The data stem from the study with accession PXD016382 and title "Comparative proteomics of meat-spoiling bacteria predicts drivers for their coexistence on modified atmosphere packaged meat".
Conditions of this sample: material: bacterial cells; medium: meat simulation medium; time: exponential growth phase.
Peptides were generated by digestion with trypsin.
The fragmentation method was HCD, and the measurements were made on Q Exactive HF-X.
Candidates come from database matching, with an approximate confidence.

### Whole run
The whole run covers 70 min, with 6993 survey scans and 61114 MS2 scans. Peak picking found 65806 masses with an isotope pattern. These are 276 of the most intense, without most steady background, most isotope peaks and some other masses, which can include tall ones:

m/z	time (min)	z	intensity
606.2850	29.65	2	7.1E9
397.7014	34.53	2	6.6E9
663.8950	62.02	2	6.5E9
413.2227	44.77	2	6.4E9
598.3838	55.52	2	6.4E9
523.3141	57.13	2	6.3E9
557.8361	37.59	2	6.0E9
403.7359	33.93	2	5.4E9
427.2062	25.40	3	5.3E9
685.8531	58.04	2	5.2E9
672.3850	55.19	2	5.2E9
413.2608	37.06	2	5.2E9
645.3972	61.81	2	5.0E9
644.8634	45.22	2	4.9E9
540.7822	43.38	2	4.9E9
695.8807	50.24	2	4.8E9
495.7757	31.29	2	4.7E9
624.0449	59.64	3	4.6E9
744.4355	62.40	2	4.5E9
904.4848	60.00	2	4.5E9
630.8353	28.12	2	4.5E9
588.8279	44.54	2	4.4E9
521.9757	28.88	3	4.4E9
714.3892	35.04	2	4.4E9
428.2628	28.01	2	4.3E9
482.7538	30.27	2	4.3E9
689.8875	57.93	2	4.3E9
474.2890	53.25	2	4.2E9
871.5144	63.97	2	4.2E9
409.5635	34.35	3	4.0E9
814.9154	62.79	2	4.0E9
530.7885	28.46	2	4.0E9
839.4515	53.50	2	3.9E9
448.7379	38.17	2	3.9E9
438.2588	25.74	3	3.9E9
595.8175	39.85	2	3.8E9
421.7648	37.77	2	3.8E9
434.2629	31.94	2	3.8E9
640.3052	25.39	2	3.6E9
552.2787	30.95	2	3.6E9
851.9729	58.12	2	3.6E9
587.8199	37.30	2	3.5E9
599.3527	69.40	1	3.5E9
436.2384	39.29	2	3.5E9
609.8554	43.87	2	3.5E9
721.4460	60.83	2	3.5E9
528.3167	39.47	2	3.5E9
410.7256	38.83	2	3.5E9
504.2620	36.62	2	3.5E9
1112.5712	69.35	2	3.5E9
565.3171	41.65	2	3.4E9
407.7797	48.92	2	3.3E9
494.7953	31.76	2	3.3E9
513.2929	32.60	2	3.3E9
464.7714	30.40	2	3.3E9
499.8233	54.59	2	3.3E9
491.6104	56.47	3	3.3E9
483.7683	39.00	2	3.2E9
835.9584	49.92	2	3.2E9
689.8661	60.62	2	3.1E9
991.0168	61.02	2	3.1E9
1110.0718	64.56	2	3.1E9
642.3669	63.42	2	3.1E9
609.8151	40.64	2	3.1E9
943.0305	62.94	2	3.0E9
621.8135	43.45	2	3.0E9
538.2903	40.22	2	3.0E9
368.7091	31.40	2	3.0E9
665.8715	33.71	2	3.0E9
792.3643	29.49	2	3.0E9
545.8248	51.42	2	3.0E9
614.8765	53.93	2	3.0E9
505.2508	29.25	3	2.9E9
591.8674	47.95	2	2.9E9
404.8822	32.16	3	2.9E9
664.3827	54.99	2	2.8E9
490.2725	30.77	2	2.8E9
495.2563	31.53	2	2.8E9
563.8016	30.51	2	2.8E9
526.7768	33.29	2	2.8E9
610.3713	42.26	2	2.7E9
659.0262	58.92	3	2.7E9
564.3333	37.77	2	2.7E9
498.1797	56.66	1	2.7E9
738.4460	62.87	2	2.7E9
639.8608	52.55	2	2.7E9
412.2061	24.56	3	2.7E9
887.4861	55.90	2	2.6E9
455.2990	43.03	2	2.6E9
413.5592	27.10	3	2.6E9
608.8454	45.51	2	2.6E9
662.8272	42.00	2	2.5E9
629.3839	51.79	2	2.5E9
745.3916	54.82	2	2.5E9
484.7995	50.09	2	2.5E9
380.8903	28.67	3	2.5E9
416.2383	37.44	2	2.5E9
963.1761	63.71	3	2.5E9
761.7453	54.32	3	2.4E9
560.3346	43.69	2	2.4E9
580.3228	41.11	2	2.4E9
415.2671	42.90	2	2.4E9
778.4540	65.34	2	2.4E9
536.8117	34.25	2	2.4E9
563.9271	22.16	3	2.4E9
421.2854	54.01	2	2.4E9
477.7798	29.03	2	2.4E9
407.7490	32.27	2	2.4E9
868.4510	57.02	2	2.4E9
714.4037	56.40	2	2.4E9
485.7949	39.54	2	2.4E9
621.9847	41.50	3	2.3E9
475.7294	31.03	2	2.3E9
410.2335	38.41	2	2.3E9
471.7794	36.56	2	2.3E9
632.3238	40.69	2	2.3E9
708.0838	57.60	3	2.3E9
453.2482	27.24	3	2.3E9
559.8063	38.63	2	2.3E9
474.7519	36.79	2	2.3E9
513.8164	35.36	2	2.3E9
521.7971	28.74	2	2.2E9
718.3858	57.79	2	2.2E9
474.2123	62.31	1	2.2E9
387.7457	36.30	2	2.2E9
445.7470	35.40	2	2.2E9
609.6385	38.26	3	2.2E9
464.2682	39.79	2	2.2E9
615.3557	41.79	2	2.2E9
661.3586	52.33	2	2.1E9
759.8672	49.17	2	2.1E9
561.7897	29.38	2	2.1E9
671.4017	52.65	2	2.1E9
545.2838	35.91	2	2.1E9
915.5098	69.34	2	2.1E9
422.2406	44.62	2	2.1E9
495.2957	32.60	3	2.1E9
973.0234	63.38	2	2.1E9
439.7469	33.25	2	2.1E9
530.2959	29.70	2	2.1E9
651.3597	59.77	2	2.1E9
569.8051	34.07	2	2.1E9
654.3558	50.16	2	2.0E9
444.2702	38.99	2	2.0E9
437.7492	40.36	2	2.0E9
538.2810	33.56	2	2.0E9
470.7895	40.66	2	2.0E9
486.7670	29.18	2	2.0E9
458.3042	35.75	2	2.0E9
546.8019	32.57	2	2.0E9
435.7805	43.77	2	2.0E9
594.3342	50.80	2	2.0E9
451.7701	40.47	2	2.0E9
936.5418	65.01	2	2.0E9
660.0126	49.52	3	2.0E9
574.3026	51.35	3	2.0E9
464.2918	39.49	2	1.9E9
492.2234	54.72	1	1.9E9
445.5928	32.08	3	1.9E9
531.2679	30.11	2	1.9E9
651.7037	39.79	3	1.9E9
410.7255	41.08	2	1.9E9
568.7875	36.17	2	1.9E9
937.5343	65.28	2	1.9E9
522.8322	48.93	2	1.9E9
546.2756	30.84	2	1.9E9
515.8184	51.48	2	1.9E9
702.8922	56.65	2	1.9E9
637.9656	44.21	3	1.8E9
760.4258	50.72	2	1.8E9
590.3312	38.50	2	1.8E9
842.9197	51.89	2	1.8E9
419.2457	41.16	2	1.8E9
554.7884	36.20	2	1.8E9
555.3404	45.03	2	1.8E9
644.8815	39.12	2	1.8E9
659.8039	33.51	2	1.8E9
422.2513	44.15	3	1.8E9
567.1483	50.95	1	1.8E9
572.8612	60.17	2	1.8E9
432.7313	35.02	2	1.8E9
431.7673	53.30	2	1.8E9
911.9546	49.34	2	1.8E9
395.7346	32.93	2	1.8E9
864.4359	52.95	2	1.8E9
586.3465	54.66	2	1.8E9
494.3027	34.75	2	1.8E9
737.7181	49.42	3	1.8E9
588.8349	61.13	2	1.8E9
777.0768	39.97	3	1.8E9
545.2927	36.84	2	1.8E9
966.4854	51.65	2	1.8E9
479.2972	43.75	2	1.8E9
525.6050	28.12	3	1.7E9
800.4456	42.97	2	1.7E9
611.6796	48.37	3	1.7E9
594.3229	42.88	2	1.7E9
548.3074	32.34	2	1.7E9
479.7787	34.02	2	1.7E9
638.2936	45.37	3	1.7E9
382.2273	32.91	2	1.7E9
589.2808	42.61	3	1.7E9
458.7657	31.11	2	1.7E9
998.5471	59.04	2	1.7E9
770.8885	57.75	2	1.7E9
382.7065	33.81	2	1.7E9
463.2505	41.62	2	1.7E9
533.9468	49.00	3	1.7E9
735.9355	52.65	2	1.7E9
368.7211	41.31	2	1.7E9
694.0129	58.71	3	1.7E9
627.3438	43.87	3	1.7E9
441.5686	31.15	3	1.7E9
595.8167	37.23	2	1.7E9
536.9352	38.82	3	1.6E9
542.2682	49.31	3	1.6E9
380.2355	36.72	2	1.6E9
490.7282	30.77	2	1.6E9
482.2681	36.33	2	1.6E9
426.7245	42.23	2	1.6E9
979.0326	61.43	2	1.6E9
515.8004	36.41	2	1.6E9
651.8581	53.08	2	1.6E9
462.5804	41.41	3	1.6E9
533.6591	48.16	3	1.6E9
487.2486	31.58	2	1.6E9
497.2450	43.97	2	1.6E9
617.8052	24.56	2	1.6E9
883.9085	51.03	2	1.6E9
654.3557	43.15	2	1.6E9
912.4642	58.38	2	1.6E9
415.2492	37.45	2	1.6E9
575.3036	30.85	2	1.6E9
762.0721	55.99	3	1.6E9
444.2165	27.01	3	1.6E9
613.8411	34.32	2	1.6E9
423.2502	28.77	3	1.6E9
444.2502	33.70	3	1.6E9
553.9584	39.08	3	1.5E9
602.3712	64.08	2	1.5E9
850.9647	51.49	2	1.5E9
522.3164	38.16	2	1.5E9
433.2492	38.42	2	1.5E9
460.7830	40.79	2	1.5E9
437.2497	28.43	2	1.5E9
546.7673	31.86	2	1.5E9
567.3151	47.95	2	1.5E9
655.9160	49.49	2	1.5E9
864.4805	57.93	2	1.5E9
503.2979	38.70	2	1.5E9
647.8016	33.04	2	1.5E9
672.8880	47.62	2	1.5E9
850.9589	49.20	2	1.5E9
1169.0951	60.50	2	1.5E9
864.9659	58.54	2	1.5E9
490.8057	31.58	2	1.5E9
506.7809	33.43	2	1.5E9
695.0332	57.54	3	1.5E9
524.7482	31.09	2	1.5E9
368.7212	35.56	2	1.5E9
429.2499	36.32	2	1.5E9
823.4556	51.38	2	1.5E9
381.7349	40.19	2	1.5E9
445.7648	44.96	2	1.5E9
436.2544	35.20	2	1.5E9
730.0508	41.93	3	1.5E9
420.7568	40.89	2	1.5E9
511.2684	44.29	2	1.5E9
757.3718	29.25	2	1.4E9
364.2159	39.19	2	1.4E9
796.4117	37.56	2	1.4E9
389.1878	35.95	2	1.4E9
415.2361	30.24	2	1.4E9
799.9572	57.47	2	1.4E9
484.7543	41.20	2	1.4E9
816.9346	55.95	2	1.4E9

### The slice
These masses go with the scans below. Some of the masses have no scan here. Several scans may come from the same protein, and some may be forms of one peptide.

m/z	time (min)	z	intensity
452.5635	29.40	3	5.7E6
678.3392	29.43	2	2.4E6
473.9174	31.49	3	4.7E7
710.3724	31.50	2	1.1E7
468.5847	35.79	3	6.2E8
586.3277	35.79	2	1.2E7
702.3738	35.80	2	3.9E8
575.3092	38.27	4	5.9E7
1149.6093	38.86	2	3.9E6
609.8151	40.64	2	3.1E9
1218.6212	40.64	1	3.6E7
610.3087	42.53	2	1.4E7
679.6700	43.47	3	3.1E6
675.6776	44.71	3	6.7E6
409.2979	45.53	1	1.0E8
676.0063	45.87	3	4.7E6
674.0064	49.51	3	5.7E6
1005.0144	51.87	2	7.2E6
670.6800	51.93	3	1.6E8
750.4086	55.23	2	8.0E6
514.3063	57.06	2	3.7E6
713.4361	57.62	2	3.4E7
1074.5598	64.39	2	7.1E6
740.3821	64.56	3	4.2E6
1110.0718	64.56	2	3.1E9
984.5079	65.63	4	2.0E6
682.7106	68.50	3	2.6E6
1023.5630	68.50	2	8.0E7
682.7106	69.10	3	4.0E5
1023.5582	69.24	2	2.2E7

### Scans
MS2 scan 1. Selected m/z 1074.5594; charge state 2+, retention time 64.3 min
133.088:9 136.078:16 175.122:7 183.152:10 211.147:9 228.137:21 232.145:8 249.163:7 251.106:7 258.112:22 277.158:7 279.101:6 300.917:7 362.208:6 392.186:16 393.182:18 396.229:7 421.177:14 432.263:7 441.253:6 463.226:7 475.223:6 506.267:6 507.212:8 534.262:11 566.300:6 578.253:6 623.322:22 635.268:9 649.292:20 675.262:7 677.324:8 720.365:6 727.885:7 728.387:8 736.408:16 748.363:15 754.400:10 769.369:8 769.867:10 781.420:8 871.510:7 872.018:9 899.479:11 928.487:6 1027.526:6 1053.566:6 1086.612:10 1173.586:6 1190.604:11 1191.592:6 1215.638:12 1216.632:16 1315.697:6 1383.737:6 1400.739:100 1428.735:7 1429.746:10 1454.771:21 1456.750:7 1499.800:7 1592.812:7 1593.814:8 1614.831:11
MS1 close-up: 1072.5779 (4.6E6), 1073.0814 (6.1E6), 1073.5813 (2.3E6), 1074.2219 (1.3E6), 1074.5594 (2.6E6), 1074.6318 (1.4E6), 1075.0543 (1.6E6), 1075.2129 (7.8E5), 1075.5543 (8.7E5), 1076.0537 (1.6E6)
Peak assignments: y3 (362.208), y5 (566.300), y6 (623.322), y7 (736.408), y8 (899.479), y9 (1027.526), y10 (1190.604), y12 (1400.739), y13 (1499.800), y14 (1614.831), b3 (258.112), b4 (421.177), b5 (534.262), b6 (649.292), b7 (748.363), a4 (393.182), a5 (506.267), a7 (720.365), internal-PL-28 (183.152), internal-PL (211.147), internal-LGG (228.137), internal-YL-28 (249.163), internal-DY-28 (251.106), internal-YL (277.158), internal-DY (279.101), internal-DYL (392.186), internal-ADYL (463.226), internal-DYLD (507.212), imm. Y (136.078)
Putative peptide: AADYLDVPLYQYLGGFNTK (90%)
Source protein: Enolase (eno, A0A2R7ZY60)

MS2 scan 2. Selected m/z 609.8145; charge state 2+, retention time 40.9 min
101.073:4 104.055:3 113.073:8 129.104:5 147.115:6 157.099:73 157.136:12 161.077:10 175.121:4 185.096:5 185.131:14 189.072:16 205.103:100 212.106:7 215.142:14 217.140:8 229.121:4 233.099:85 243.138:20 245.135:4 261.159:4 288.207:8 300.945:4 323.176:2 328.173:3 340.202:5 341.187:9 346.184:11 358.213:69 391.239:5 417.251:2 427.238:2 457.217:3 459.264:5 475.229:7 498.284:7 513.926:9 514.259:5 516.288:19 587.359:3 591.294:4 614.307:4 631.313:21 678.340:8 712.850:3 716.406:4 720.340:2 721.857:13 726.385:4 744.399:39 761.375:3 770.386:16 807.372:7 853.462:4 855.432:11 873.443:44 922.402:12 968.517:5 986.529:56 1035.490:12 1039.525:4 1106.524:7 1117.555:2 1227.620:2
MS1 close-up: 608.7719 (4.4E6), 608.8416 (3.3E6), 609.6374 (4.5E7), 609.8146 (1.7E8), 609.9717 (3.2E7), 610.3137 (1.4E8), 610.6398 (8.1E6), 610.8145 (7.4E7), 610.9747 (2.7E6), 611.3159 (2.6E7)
Peak assignments: y1 (147.115), y2 (261.159), y3 (358.213), y4 (459.264), y5 (516.288), y6 (631.313), y7 (744.399), y8 (873.443), y9 (986.529), b2 (233.099), b3 (346.184), b4 (475.229), y1-18 (129.104), y3-18 (340.202), y3-17 (341.187), y7-18 (726.385), y8-18 (855.432), y9-18 (968.517), b3-18 (328.173), b4-18 (457.217), a2 (205.103), internal-PN (212.106), internal-IE-28 (215.142), internal-MI-28 (217.140), internal-LD (229.121), internal-IE (243.138), internal-MI (245.135), imm. M (104.055)
Putative peptide: TMIELDGTPNK (99%)
Source protein: Enolase (eno, A0A2R7ZY60)
Looks chimeric with: GMVPSGASTGEHEAVELR (3+, m/z 609.64): y1 (175.121), b2 (189.072), y2 (288.207), y3 (417.251), y5 (587.359), y6 (716.406), y7 (853.462), y9 (1039.525), y11 (1227.620)

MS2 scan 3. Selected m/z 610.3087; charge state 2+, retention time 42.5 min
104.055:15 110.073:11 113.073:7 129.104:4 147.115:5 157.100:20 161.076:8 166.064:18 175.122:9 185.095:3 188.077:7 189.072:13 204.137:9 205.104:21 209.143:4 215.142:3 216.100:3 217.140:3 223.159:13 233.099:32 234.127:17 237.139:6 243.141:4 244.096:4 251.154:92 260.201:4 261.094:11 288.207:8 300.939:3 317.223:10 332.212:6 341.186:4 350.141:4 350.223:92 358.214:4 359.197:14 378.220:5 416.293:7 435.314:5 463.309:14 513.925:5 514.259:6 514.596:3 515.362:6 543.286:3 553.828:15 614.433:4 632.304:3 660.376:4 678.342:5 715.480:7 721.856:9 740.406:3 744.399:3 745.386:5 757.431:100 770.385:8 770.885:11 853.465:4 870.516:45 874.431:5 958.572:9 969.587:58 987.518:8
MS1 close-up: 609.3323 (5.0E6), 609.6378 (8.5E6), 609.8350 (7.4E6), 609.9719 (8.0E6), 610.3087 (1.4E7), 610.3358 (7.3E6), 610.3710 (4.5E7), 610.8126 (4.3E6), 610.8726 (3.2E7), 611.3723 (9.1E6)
Against scan 2, the neutral mass is about 0.99 Da heavier. Shared peaks include scan 2's b2 and y1. Moved by the same mass: that scan's y3 to 359.197, y6 to 632.304, y7 to 745.386, y8 to 874.431, y9 to 987.518.
Peak assignments: y1 (147.115), y3 (359.197), y6 (632.304), y7 (745.386), y8 (874.431), y9 (987.518), b2 (233.099), y1-18 (129.104), y3-18 (341.186), a2 (205.104), imm. M (104.055)
Putative peptide: TMIELDGTPN(+0.98)K (70%); alternatively other (30%)
Source protein: Enolase (eno, A0A2R7ZY60), if the peptide is right

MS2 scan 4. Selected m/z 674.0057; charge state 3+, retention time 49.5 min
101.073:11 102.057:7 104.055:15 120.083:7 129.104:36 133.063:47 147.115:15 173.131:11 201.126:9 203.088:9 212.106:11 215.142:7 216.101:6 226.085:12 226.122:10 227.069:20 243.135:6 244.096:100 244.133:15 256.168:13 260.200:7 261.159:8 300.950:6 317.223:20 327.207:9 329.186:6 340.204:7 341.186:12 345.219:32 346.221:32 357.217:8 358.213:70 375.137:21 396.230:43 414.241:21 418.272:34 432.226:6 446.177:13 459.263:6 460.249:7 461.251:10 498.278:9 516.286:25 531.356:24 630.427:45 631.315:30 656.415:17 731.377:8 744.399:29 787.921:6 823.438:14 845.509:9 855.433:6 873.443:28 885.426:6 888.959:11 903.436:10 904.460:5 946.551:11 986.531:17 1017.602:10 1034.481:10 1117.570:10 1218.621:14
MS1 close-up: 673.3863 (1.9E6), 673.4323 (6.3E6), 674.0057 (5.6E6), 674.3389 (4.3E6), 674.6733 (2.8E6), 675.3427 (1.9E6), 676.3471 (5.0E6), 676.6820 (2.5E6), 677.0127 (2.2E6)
Against scan 2, the neutral mass is about 801.38 Da heavier. Shared peaks include that scan's y2, y3, y4, y5, y6, y7, y8 and y9. Shifted by that mass: that scan's b2 to 1034.481 (b9 here).
Peak assignments: y1 (147.115), y2 (261.159), y3 (358.213), y4 (459.263), y5 (516.286), y6 (631.315), y7 (744.399), y8 (873.443), y9 (986.531), y10 (1117.570), y11 (1218.621), y13^2 (731.377), y14^2 (787.921), y15^2 (823.438), y16^2 (888.959), b2 (244.096), b3 (375.137), b4 (446.177), b8 (903.436), b9 (1034.481), y1-18 (129.104), y2-17 (244.133), y3-18 (340.204), y3-17 (341.186), y5-18 (498.278), y8-18 (855.433), b2-18 (226.085), b2-17 (227.069), b8-18 (885.426), a2 (216.101), internal-MA (203.088), internal-PN (212.106), internal-IE-28 (215.142), internal-IE (243.135), internal-IDK (357.217), imm. Q (101.073), imm. E (102.057), imm. M (104.055)
Putative peptide: DQMAIDKTMIELDGTPNK (99%)
Source protein: Enolase (eno, A0A2R7ZY60)

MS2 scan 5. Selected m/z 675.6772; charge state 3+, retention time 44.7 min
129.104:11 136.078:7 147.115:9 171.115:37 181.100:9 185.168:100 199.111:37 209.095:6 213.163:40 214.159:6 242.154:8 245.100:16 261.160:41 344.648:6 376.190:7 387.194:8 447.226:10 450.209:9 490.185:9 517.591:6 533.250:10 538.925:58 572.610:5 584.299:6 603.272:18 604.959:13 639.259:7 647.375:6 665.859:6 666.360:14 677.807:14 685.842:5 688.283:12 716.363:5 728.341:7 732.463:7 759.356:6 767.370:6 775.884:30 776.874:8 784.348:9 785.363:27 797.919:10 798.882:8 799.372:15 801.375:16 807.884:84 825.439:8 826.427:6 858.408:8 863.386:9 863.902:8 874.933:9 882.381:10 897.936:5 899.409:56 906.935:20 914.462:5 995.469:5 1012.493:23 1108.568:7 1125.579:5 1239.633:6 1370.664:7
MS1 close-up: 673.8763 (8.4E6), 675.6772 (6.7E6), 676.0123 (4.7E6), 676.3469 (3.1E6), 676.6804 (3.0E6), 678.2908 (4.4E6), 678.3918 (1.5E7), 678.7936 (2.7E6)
Peak assignments: y1 (147.115), y2 (261.160), y3 (376.190), y4 (447.226), y7 (728.341), y8 (785.363), y9 (899.409), y9^2 (450.209), y10 (1012.493), y11 (1125.579), y12 (1239.633), y13 (1370.664), y13^2 (685.842), y14^2 (759.356), y15^2 (807.884), y16^2 (858.408), y16^3 (572.610), y17^2 (906.935), y17^3 (604.959), b2 (213.163), y1-18 (129.104), y9-17 (882.381), y10-17 (995.469), y15-64^2 (775.884), y15-18^2 (798.882), y15-17^2 (799.372), y17-64^2 (874.933), y17-18^2 (897.936), a2 (185.168), internal-PT-28 (171.115), internal-PT-18 (181.100), internal-PT (199.111), internal-PM(+15.99) (245.100), internal-PM(+15.99)MN (490.185), internal-PM(+15.99)MNI (603.272)
Putative peptide: VLPTPM(+15.99)MNIINGGSHADNK (95%); alternatively VLPTPMM(+15.99)NIINGGSHADNK (5%)
The doubt is over which residue is modified.
Source protein: Enolase (eno, A0A2R7ZY60)

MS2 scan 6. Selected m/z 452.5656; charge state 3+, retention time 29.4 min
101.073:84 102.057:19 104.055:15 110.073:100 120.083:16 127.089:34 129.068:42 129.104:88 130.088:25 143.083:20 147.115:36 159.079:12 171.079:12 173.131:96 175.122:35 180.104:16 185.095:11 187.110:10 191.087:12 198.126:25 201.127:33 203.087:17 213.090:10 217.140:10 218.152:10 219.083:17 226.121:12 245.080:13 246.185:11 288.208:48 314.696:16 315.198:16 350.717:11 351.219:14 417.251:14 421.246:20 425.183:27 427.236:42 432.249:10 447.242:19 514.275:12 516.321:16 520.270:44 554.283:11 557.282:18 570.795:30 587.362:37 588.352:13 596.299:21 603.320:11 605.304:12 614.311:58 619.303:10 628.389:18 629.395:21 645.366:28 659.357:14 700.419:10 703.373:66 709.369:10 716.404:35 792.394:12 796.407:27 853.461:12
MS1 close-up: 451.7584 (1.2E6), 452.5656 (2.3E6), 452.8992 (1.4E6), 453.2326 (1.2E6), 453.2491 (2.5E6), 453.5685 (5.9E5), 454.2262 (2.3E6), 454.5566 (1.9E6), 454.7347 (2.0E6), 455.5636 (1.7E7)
Peak assignments: y1 (175.122), y2 (288.208), y3 (417.251), y4 (516.321), y5 (587.362), y6 (716.404), y7 (853.461), y7^2 (427.236), y9^2 (520.270), y10^2 (570.795), y11^2 (614.311), b2 (129.068), y11-18^2 (605.304), a2 (101.073), internal-TGEH (425.183), imm. E (102.057), imm. H (110.073)
Putative peptide: GASTGEHEAVELR (99%)
Source protein: Enolase (eno, A0A2R7ZY60)

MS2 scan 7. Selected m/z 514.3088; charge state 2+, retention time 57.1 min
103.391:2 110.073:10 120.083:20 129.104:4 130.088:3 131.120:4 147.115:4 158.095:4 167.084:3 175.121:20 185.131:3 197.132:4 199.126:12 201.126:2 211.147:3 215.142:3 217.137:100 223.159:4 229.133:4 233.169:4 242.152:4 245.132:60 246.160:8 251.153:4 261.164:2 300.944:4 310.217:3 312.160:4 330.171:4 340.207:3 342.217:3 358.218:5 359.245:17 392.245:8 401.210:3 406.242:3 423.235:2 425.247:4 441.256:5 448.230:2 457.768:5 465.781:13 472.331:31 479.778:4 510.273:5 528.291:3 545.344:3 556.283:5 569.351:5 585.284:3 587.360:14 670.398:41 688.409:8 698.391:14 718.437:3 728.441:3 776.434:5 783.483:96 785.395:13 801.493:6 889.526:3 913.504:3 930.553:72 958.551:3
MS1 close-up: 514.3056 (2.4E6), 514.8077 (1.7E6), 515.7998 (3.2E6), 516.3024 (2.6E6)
Peak assignments: y1 (175.121), y2 (246.160), y3 (359.245), y4 (472.331), y5 (587.360), y6 (670.398), y7 (783.483), y7^2 (392.245), y8 (930.553), y8^2 (465.781), b2 (245.132), b3 (358.218), b4 (441.256), b5 (556.283), y1-17 (158.095), y2-17 (229.133), y3-17 (342.217), y5-18 (569.351), b3-18 (340.207), a2 (217.137), a5 (528.291), internal-LA (185.131), internal-IT(-18.01) (197.132), internal-FI-28 (233.169), internal-FI (261.164), internal-IT(-18.01)D (312.160), internal-IT(-18.01)DI (425.247), imm. F (120.083)
Putative peptide: PFIT(-18.01)DILAR (80%); alternatively PFITD(-18.01)ILAR (10%)
The doubt is over which residue is modified.
Source protein: Enolase (eno, A0A2R7ZY60)

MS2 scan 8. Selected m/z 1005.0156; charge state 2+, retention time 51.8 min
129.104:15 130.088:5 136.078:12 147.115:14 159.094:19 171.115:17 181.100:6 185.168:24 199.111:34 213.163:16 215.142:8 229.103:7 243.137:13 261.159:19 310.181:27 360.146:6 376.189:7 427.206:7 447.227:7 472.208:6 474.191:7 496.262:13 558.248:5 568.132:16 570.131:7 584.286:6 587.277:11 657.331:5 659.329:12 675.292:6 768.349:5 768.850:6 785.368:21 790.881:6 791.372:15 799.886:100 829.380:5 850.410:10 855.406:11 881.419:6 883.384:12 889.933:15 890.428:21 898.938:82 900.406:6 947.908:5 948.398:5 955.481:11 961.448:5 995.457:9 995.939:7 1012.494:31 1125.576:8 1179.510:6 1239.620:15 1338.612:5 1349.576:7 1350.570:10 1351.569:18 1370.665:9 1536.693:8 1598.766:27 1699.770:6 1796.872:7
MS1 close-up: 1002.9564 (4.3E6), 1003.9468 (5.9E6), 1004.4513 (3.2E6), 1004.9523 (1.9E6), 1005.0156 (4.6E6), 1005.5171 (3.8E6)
Against scan 5, this peptide measures about 15.99 Da lighter. Shared peaks include that scan's y2, y3, y4, y8, y10, y11, y12 and y13. Moved by the same mass, divided by the ion's charge: scan 5's y15^2 to 799.886, y16^2 to 850.410, y17^2 to 898.938.
Peak assignments: y1 (147.115), y2 (261.159), y3 (376.189), y4 (447.227), y5 (584.286), y8 (785.368), y10 (1012.494), y11 (1125.576), y12 (1239.620), y13 (1370.665), y15 (1598.766), y15^2 (799.886), y16^2 (850.410), y17 (1796.872), y17^2 (898.938), y18^2 (955.481), b2 (213.163), y1-18 (129.104), y1-17 (130.088), y15-18^2 (790.881), y15-17^2 (791.372), y17-18^2 (889.933), y17-17^2 (890.428), a2 (185.168), internal-PT-28 (171.115), internal-PT-18 (181.100), internal-PT (199.111), internal-PM (229.103), internal-PMM (360.146), internal-PTPM (427.206), internal-PMMN (474.191), internal-PTPMM (558.248), internal-PMMNI (587.277)
Putative peptide: VLPTPMMNIINGGSHADNK (99%)
Source protein: Enolase (eno, A0A2R7ZY60)
Looks chimeric with: IENDGKGDSMWDYWYK (2+, m/z 1003.95): b2 (243.137), y2 (310.181), b4 (472.208), y3 (496.262), b6 (657.331), y4 (659.329), b8 (829.380), y10 (1350.570)

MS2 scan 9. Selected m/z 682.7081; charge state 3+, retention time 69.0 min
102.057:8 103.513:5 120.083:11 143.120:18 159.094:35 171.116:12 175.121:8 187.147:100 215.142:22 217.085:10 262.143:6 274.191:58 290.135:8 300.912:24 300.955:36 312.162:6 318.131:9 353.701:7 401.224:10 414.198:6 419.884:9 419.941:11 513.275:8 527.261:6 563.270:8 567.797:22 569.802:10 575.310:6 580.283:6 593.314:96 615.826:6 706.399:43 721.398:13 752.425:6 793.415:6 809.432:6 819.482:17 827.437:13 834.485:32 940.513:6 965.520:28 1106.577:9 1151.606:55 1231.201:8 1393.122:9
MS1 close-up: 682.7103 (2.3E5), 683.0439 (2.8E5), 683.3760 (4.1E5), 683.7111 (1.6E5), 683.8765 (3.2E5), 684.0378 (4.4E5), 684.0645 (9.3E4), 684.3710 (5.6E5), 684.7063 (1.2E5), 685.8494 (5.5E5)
Peak assignments: y1 (175.121), y2 (274.191), y5 (593.314), y6 (706.399), y6^2 (353.701), y7 (819.482), b2 (171.116), b4 (414.198), b5 (513.275), b8 (827.437), b9 (940.513), y5-18 (575.310), b8-18 (809.432), a2 (143.120), imm. E (102.057), imm. F (120.083)
Putative peptide: AVENVNTVISEAILGFDVR (99%)
Source protein: Enolase (eno, A0A2R7ZY60)

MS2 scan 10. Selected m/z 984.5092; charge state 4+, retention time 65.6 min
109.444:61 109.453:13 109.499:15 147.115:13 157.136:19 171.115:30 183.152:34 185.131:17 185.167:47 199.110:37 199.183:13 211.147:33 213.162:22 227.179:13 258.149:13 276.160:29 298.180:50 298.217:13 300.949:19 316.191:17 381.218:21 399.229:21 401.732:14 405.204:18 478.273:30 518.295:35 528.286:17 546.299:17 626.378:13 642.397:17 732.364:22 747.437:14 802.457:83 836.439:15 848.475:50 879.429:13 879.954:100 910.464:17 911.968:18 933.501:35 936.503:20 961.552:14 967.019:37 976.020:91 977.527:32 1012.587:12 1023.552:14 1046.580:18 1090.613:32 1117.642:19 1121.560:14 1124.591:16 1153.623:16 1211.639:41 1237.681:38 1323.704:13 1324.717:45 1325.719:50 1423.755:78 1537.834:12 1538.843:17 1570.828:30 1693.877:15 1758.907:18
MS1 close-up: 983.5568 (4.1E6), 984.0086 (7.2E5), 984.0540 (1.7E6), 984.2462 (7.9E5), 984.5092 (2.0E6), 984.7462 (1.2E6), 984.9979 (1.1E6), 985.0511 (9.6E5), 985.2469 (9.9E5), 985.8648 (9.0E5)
Peak assignments: y1 (147.115), y3 (381.218), y4 (478.273), y8 (802.457), y8^2 (401.732), y9 (933.501), y10 (1046.580), b2 (213.162), a2 (185.167)
Putative peptide: VLPTPMMNIINGGSHADNKVDFQEFMIMPVGAPSFK with an M+2 precursor (35%); alternatively VLPTPMMNIIN(+0.98)GGSHADNKVDFQEFMIMPVGAPSFK with an M+1 precursor (15%); alternatively other (50%)
A deamidated peptide is hard to tell from a heavier isotope of the unmodified one.
Source protein: Enolase (eno, A0A2R7ZY60), if the peptide is right

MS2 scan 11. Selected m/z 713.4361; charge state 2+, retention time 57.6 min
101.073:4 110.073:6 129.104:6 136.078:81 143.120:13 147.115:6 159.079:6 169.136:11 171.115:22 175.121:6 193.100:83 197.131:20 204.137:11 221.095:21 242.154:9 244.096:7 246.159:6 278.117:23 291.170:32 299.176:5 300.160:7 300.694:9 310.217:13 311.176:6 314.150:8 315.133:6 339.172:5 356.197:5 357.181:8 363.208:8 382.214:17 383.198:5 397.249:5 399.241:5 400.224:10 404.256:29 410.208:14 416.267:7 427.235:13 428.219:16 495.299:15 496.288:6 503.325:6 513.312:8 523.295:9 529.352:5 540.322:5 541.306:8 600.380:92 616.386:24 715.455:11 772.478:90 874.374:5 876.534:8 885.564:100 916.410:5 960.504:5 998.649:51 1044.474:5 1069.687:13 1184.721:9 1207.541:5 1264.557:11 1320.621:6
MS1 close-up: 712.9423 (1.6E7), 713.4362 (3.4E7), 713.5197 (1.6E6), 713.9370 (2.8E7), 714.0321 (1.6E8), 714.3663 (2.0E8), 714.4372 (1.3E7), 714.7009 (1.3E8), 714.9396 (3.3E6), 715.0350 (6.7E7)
Peak assignments: y1 (175.121), y2 (246.159), y4 (416.267), y5 (529.352), y6 (616.386), y7 (715.455), y8 (772.478), y9 (885.564), y10 (998.649), y11 (1069.687), y12 (1184.721), b2 (171.115), b3 (242.154), b4 (357.181), b5 (428.219), b6 (541.306), y4-17 (399.241), b4-18 (339.172), b5-18 (410.208), b6-18 (523.295), a2 (143.120), a5 (400.224), a6 (513.312), internal-GAN(+0.98) (244.096), internal-N(+0.98)AI (300.160), internal-GAN(+0.98)A (315.133)
Putative peptide: LGAN(+0.98)AILGVSIAVAR (99%)
Source protein: Enolase (eno, A0A2R7ZY60)

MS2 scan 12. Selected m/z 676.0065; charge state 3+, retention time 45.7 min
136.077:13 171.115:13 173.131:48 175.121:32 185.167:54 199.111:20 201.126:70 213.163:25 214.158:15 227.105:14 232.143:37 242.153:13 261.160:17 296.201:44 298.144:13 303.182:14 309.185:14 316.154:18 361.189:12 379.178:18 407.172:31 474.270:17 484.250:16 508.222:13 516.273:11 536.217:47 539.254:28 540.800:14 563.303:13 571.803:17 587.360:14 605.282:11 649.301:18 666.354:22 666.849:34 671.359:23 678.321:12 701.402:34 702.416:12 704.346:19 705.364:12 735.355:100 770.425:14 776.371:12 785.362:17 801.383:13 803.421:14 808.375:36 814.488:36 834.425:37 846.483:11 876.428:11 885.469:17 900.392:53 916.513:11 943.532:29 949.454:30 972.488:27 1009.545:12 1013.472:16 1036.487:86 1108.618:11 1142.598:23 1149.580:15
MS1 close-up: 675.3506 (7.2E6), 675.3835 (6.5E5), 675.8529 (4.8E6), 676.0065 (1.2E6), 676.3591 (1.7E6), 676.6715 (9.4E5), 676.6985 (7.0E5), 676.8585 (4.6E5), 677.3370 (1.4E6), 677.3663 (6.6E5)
Peak assignments: y2 (261.160), y8 (785.362), y9 (900.392), y10 (1013.472), y15^2 (808.375), b2 (213.163), y15-64^2 (776.371), b10-18 (1108.618), a2 (185.167)
Putative peptide: VLPTPMM(+15.99)NIIN(+0.98)GGSHADNK (40%); alternatively VLPTPM(+15.99)MNIIN(+0.98)GGSHADNK (40%); alternatively other (20%)
The doubt is over which residue is modified.
Source protein: Enolase (eno, A0A2R7ZY60)

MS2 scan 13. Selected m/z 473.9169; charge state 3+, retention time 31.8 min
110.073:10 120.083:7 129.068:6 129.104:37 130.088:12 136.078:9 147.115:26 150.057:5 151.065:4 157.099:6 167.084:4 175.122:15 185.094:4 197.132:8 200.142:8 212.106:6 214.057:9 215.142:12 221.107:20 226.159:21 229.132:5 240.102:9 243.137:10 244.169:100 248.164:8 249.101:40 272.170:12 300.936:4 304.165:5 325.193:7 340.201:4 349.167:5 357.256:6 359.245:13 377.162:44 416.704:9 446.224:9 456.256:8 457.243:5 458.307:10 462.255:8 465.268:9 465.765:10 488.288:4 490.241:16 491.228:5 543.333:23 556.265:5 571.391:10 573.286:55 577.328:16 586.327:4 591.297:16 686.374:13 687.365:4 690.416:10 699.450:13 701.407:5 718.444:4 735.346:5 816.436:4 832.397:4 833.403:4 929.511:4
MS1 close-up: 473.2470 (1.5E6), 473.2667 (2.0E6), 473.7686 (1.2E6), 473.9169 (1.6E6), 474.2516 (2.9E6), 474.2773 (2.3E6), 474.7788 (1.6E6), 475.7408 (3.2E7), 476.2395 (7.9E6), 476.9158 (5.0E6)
Peak assignments: y1 (147.115), y5 (543.333), y5^2 (272.170), y7 (701.407), y8 (816.436), y9 (929.511), y9^2 (465.268), y11^2 (586.327), b4 (491.228), y1-18 (129.104), y1-17 (130.088), y9-18^2 (456.256), y11-18^2 (577.328), b2-64 (185.094), y9^2 isotope (465.765)
Putative peptide: TM(+15.99)IELDGTPNKGK (90%)
Source protein: Enolase (eno, A0A2R7ZY60)

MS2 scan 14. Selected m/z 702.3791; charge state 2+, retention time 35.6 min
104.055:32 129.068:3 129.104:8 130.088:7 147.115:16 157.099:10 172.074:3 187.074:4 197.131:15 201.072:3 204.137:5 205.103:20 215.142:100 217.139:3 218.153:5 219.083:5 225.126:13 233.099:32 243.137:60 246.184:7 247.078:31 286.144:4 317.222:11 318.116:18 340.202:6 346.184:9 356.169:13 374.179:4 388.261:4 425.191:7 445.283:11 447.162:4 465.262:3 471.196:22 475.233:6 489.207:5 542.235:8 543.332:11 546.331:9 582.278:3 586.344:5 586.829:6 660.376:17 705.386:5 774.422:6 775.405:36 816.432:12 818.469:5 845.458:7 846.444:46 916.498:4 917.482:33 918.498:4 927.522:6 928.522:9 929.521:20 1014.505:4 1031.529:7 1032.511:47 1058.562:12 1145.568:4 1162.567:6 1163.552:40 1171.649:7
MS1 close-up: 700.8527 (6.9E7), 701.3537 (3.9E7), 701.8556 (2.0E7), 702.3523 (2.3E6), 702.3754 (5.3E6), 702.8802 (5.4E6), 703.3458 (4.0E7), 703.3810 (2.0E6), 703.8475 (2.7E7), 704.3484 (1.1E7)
Compared with scan 13, this peptide measures about 15.99 Da lighter. Shared peaks include scan 13's y1, y5, y8, y9 and y9^2. Moved by the same mass: scan 13's b4 to 475.233.
Peak assignments: y1 (147.115), y2 (204.137), y5 (543.332), y8 (816.432), y9 (929.521), y9^2 (465.262), y10 (1058.562), y11 (1171.649), b2 (233.099), b3 (346.184), b4 (475.233), y1-18 (129.104), y1-17 (130.088), a2 (205.103), internal-LDG (286.144), internal-PNK (340.202), imm. M (104.055)
Putative peptide: TMIELDGTPNKGK (90%)
Source protein: Enolase (eno, A0A2R7ZY60)
Looks chimeric with: EIMDAANNTGAAVK (2+, m/z 702.85): b2 (243.137), y2 (246.184), y3 (317.222), b3 (374.179), y4 (388.261), y5 (445.283), b4 (489.207), y6 (546.331), y7 (660.376), y8 (774.422), y9 (845.458), y10 (916.498), y11 (1031.529), y12 (1162.567)

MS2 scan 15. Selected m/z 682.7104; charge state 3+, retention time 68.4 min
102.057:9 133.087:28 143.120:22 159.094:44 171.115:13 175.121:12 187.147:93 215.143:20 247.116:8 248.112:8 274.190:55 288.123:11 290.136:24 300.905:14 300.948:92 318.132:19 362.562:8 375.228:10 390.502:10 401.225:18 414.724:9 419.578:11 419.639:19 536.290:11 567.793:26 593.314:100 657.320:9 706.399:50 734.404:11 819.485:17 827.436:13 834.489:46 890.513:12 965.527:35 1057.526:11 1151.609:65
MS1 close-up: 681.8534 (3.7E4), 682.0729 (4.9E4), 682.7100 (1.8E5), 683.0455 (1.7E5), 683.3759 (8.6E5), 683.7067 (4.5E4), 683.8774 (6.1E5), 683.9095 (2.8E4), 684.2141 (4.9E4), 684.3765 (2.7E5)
Same precursor as scan 9. Shared peaks include scan 9's b2, b8, y1, y2, y5, y6 and y7.
Peak assignments: y1 (175.121), y2 (274.190), y4 (536.290), y5 (593.314), y6 (706.399), y7 (819.485), y8 (890.513), b2 (171.115), b8 (827.436), a2 (143.120), internal-SEA (288.123), imm. E (102.057)
Putative peptide: AVENVNTVISEAILGFDVR (99%)
Source protein: Enolase (eno, A0A2R7ZY60)
Looks chimeric with: TIWMLQAFLDK (2+, m/z 683.38): b2 (215.143), y3 (375.228), b3 (401.225), y8 (965.527), y9 (1151.609)

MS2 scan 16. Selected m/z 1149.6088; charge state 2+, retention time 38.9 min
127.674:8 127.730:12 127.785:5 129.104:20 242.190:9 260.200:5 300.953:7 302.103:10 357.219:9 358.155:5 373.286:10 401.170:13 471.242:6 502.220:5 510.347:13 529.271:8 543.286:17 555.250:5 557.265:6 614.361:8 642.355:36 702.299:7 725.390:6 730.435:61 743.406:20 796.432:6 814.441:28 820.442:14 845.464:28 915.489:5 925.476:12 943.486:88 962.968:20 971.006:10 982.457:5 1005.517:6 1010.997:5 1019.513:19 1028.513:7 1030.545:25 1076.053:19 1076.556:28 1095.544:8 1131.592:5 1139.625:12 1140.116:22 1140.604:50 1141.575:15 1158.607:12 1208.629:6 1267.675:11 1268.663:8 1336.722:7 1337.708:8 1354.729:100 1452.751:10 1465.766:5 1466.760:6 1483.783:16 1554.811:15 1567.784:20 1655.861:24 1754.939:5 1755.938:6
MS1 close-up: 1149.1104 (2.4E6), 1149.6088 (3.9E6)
Peak assignments: y2 (260.200), y3 (373.286), y4 (510.347), y6 (730.435), y16 (1755.938), b2 (242.190), b3 (357.219), b5 (543.286), b6 (642.355), b7 (743.406), b20^2 (1076.556), y1-18 (129.104), b7-18 (725.390), b19-18^2 (1010.997), a6 (614.361), precursor-18^2 (1140.604), internal-DGE (302.103), internal-GYH (358.155), internal-DGEV (401.170), internal-GYHI (471.242)
Putative peptide: LKDGEVTQEPVNGSNGYHIIK (99%)
Source protein: Foldase protein PrsA (prsA, A0AAW9K647)

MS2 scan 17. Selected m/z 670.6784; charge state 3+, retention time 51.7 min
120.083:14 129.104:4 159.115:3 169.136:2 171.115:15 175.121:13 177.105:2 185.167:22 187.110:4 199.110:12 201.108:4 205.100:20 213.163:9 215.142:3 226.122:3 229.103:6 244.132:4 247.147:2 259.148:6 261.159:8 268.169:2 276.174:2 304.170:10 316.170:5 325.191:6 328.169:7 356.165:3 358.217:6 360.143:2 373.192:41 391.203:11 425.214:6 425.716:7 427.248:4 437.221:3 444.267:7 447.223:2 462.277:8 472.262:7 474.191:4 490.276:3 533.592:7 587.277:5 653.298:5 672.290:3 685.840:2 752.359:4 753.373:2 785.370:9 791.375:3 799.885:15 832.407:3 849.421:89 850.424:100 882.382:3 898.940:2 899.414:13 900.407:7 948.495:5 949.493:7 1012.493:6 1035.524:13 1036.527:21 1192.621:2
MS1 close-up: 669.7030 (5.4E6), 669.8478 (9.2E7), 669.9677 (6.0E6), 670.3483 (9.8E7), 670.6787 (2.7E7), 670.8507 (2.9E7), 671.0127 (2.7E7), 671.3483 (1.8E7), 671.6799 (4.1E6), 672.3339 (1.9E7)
Peak assignments: y2 (261.159), y4 (447.223), y8 (785.370), y9 (899.414), y10 (1012.493), y13^2 (685.840), y15^2 (799.885), y16^2 (850.424), y17^2 (898.940), b2 (213.163), y1-18 (129.104), y2-17 (244.132), y7-17^2 (356.165), y9-17 (882.382), y15-17^2 (791.375), a2 (185.167)
Putative peptide: VLPTPMMNIINGGSHADNK with an M+1 precursor (90%)
Source protein: Enolase (eno, A0A2R7ZY60)

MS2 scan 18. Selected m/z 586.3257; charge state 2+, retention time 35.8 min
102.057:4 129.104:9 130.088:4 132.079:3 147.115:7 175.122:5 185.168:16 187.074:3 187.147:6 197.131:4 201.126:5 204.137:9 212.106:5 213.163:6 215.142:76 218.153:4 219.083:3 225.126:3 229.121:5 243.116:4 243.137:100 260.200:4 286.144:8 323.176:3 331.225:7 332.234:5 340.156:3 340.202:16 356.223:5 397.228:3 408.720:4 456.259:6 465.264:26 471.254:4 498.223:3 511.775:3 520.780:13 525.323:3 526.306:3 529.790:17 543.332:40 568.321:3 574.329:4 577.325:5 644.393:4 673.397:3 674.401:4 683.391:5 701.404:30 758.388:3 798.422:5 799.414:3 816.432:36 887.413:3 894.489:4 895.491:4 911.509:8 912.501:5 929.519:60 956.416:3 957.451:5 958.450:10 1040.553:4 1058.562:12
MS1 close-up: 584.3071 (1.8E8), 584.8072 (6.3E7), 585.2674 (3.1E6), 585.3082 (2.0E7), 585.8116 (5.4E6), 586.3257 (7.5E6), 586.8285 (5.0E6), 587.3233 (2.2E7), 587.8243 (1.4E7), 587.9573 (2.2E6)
Compared with scan 14, this peptide measures about 232.11 Da lighter. The two peak together, so the shorter may have broken off the longer in the ion source. Shared peaks include that scan's y1, y2, y5, y8, y9, y9^2 and y10.
Peak assignments: y1 (147.115), y2 (204.137), y3 (332.234), y5 (543.332), y7 (701.404), y8 (816.432), y8^2 (408.720), y9 (929.519), y9^2 (465.264), y10 (1058.562), y10^2 (529.790), b2 (243.137), b3 (356.223), b4 (471.254), y1-18 (129.104), y1-17 (130.088), y5-17 (526.306), y7-18 (683.391), y8-18 (798.422), y9-18 (911.509), y9-18^2 (456.259), y10-18 (1040.553), y10-18^2 (520.780), b2-18 (225.126), a2 (215.142), precursor-18^2 (577.325), internal-LD-28 (201.126), internal-PN (212.106), internal-LD (229.121), internal-LDG (286.144), internal-PNK (340.202), internal-PNKG (397.228), imm. E (102.057)
Putative peptide: IELDGTPNKGK (99%)
Source protein: Enolase (eno, A0A2R7ZY60)

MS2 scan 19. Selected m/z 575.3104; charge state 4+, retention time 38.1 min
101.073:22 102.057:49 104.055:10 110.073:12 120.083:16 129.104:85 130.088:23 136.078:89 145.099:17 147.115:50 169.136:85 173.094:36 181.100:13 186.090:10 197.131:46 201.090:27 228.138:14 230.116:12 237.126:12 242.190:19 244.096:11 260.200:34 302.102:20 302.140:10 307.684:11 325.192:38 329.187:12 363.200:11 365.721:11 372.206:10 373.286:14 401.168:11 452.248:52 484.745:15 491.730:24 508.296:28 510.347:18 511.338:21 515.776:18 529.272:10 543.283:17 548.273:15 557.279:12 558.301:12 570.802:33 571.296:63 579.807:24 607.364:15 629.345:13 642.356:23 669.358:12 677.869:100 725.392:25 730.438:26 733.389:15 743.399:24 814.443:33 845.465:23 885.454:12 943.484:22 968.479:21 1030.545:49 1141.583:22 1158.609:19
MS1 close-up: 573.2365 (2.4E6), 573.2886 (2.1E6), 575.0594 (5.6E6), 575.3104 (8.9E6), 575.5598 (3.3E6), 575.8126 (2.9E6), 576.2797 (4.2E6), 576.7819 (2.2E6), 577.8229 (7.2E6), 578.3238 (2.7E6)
Same neutral mass as scan 16, in a different charge state. Shared peaks include that scan's b2, b5, b6, b7, y2, y3, y4 and y6.
Peak assignments: y1 (147.115), y2 (260.200), y3 (373.286), y4 (510.347), y6 (730.438), y6^2 (365.721), b2 (242.190), b5 (543.283), b6 (642.356), b7 (743.399), b7^2 (372.206), y1-18 (129.104), y1-17 (130.088), b7-18 (725.392), b7-18^2 (363.200), precursor-18^4 (570.802), internal-DGE (302.102), internal-VTQ (329.187), imm. Q (101.073), imm. E (102.057), imm. H (110.073), imm. Y (136.078)
Putative peptide: LKDGEVTQEPVNGSNGYHIIK (90%)
Source protein: Foldase protein PrsA (prsA, A0AAW9K647)

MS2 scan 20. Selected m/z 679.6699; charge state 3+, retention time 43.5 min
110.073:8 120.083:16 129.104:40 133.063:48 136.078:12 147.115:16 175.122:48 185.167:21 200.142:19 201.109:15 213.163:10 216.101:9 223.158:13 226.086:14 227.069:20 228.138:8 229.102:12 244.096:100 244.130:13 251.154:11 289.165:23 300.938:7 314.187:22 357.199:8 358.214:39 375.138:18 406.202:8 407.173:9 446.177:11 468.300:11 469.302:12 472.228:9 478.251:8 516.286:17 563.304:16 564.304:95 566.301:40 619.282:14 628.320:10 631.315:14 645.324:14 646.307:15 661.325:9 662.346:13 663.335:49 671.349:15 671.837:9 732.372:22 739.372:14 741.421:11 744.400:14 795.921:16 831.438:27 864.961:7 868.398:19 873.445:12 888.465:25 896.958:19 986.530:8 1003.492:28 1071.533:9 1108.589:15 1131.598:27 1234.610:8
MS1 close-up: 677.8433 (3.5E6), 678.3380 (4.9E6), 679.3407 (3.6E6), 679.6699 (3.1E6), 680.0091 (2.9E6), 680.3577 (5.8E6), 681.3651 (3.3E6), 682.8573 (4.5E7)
Peak assignments: y1 (147.115), y3 (358.214), y5 (516.286), y6 (631.315), y7 (744.400), y8 (873.445), y9 (986.530), y11 (1234.610), y13^2 (739.372), y14^2 (795.921), y15^2 (831.438), y16^2 (896.958), b2 (244.096), b3 (375.138), b4 (446.177), y1-18 (129.104), y2-17 (244.130), y16-64^2 (864.961), b2-18 (226.086), b2-17 (227.069), a2 (216.101)
Putative peptide: DQMAIDKTM(+15.99)IELDGTPNK with an M+1 precursor (99%)
Source protein: Enolase (eno, A0A2R7ZY60)

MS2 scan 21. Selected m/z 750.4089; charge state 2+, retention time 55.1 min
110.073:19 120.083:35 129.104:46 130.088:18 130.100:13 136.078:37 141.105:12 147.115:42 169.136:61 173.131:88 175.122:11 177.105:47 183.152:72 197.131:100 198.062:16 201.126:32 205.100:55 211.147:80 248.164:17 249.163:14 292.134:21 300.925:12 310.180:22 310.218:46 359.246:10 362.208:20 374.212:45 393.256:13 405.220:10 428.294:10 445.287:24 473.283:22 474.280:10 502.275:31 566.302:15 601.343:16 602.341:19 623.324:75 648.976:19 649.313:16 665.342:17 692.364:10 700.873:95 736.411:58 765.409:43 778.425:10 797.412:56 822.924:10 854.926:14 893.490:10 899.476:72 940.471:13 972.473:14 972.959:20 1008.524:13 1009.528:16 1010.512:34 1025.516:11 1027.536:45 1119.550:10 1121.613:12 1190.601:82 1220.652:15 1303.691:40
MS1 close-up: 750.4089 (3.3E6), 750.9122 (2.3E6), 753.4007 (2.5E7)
Relative to scan 1, this peptide measures about 648.30 Da lighter. Recurring here: scan 1's y3, y5, y6, y7, y8, y9 and y10.
Peak assignments: y1 (147.115), y2 (248.164), y3 (362.208), y5 (566.302), y6 (623.324), y7 (736.411), y8 (899.476), y9 (1027.536), y10 (1190.601), y11 (1303.691), y12^2 (700.873), b2 (197.131), b3 (310.218), b4 (473.283), b5 (601.343), y1-18 (129.104), y1-17 (130.088), y9-18 (1009.528), y9-17 (1010.512), y12-17^2 (692.364), a2 (169.136), a4 (445.287), internal-GF-28 (177.105), internal-PL-28 (183.152), internal-GF (205.100), internal-PL (211.147), internal-YQ (292.134), internal-PLY (374.212), internal-LYQ (405.220), internal-PLYQ (502.275), internal-PLYQY (665.342), internal-PLYQYL (778.425), imm. F (120.083), imm. Y (136.078)
Putative peptide: VPLYQYLGGFNTK (99%)
Source protein: Enolase (eno, A0A2R7ZY60)

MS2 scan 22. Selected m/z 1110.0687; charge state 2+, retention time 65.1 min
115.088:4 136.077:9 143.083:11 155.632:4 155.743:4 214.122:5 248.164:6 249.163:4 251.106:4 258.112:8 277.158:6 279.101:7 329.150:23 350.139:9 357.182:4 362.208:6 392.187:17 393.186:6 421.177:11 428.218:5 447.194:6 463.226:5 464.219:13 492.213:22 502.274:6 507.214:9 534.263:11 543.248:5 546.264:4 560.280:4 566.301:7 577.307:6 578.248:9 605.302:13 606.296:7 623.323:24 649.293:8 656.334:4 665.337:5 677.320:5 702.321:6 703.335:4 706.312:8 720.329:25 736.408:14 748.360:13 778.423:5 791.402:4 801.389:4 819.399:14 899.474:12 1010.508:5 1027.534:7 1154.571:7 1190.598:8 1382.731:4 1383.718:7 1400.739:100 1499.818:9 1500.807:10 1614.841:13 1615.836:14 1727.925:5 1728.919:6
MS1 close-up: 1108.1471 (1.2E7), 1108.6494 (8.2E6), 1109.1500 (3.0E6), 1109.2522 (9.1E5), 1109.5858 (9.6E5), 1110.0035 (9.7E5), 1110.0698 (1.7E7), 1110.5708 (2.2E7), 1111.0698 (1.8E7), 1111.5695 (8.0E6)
Against scan 1, the neutral mass is about 71.02 Da heavier. Shared peaks include that scan's y6, y7, y8, y9, y10, y12, y13 and y14. Moved by the same mass: that scan's b7 to 819.399 (b8 here).
Peak assignments: y2 (248.164), y3 (362.208), y5 (566.301), y6 (623.323), y7 (736.408), y8 (899.474), y9 (1027.534), y10 (1190.598), y12 (1400.739), y13 (1499.818), y14 (1614.841), y15 (1727.925), b2 (143.083), b3 (214.122), b4 (329.150), b5 (492.213), b6 (605.302), b7 (720.329), b8 (819.399), y6-17 (606.296), y9-17 (1010.508), y12-18 (1382.731), y12-17 (1383.718), b7-18 (702.321), b8-18 (801.389), a2 (115.088), a5 (464.219), a6 (577.307), a8 (791.402), internal-YL-28 (249.163), internal-DY-28 (251.106), internal-AAD (258.112), internal-YL (277.158), internal-DY (279.101), internal-ADY (350.139), internal-DYL (392.187), internal-AADY (421.177), internal-ADYL (463.226), internal-PLYQ (502.274), internal-DYLD (507.214), internal-PLYQY (665.337), internal-PLYQYL (778.423), imm. Y (136.077), y14 isotope (1615.836), y15 isotope (1728.919)
Putative peptide: AAADYLDVPLYQYLGGFNTK (99%)
Source protein: Enolase (eno, A0A2R7ZY60)

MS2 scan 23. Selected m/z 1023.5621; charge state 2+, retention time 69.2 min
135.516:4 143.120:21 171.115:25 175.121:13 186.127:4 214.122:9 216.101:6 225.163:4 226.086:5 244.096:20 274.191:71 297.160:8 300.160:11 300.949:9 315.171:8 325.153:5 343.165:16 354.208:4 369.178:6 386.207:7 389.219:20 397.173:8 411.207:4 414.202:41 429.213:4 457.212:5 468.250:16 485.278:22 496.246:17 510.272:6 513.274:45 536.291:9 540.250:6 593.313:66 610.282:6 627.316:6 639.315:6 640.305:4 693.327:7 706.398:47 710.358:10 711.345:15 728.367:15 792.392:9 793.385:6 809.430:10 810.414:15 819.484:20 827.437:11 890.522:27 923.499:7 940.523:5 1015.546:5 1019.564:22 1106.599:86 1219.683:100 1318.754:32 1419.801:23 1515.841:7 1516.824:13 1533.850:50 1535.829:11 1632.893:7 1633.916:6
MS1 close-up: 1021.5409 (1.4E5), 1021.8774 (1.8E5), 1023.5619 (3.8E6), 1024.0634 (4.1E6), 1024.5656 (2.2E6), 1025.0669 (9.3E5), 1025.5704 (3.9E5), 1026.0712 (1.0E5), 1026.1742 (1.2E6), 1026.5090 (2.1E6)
Same neutral mass as scan 15, in a different charge state. Shared peaks include that scan's b8, y1, y2, y4, y5, y6, y7 and y8.
Peak assignments: y1 (175.121), y2 (274.191), y3 (389.219), y4 (536.291), y5 (593.313), y6 (706.398), y7 (819.484), y8 (890.522), y9 (1019.564), y10 (1106.599), y11 (1219.683), y12 (1318.754), y13 (1419.801), y14 (1533.850), b2 (171.115), b3 (300.160), b4 (414.202), b5 (513.274), b6 (627.316), b7 (728.367), b8 (827.437), b9 (940.523), y14-18 (1515.841), y14-17 (1516.824), b4-17 (397.173), b5-17 (496.246), b7-18 (710.358), b7-17 (711.345), b8-18 (809.430), b8-17 (810.414), b9-17 (923.499), a2 (143.120), a4 (386.207), a5 (485.278), internal-NV-28 (186.127), internal-NV (214.122), internal-NT (216.101), internal-EN-18 (226.086), internal-EN (244.096), internal-VNT-18 (297.160), internal-VNT (315.171), internal-VEN-18 (325.153), internal-VEN (343.165), internal-NVNT (429.213), internal-ENVN (457.212)
Putative peptide: AVENVNTVISEAILGFDVR (99%)
Source protein: Enolase (eno, A0A2R7ZY60)

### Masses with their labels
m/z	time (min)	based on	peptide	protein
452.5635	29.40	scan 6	GASTGEHEAVELR	eno
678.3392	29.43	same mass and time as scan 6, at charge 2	GASTGEHEAVELR	eno
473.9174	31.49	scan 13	TM(+15.99)IELDGTPNKGK	eno
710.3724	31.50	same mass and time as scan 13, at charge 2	TM(+15.99)IELDGTPNKGK	eno
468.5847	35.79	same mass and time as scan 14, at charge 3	TMIELDGTPNKGK	eno
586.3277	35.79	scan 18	IELDGTPNKGK	eno
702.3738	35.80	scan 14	TMIELDGTPNKGK	eno
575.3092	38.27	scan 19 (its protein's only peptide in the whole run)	LKDGEVTQEPVNGSNGYHIIK	prsA (rests on one peptide)
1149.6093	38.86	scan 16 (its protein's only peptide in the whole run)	LKDGEVTQEPVNGSNGYHIIK	prsA (rests on one peptide)
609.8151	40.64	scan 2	TMIELDGTPNK	eno
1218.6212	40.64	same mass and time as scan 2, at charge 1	TMIELDGTPNK	eno
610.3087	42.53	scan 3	TMIELDGTPN(+0.98)K (uncertain)	eno, if the peptide is right
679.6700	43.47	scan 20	DQMAIDKTM(+15.99)IELDGTPNK with an M+1 precursor	eno
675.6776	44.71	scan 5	VLPTPM(+15.99)MNIINGGSHADNK (site uncertain)	eno
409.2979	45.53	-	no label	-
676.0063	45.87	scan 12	VLPTPMM(+15.99)NIIN(+0.98)GGSHADNK (site uncertain)	eno
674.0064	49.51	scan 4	DQMAIDKTMIELDGTPNK	eno
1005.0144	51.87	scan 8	VLPTPMMNIINGGSHADNK	eno
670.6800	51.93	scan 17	VLPTPMMNIINGGSHADNK with an M+1 precursor	eno
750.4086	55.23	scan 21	VPLYQYLGGFNTK	eno
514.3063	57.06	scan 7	PFIT(-18.01)DILAR (site uncertain)	eno
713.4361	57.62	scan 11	LGAN(+0.98)AILGVSIAVAR	eno
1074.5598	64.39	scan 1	AADYLDVPLYQYLGGFNTK	eno
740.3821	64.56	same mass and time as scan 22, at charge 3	AAADYLDVPLYQYLGGFNTK	eno
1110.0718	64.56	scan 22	AAADYLDVPLYQYLGGFNTK	eno
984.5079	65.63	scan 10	VLPTPMMNIINGGSHADNKVDFQEFMIMPVGAPSFK with an M+2 precursor (only a guess)	eno, if the peptide is right
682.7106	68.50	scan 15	AVENVNTVISEAILGFDVR	eno
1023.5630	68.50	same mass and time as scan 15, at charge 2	AVENVNTVISEAILGFDVR	eno
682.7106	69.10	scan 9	AVENVNTVISEAILGFDVR	eno
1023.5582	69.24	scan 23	AVENVNTVISEAILGFDVR	eno

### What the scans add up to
- Scans 1, 2, 4, 5, 6, 7, 8, 9, 11, 12, 13, 14, 15, 17, 18, 20, 21, 22 and 23: 12 peptides of Enolase (eno, A0A2R7ZY60). These scans cover residues 2-10, 40-52 and 67-159 of its 431 residues. Scans 3 and 10 may belong here too.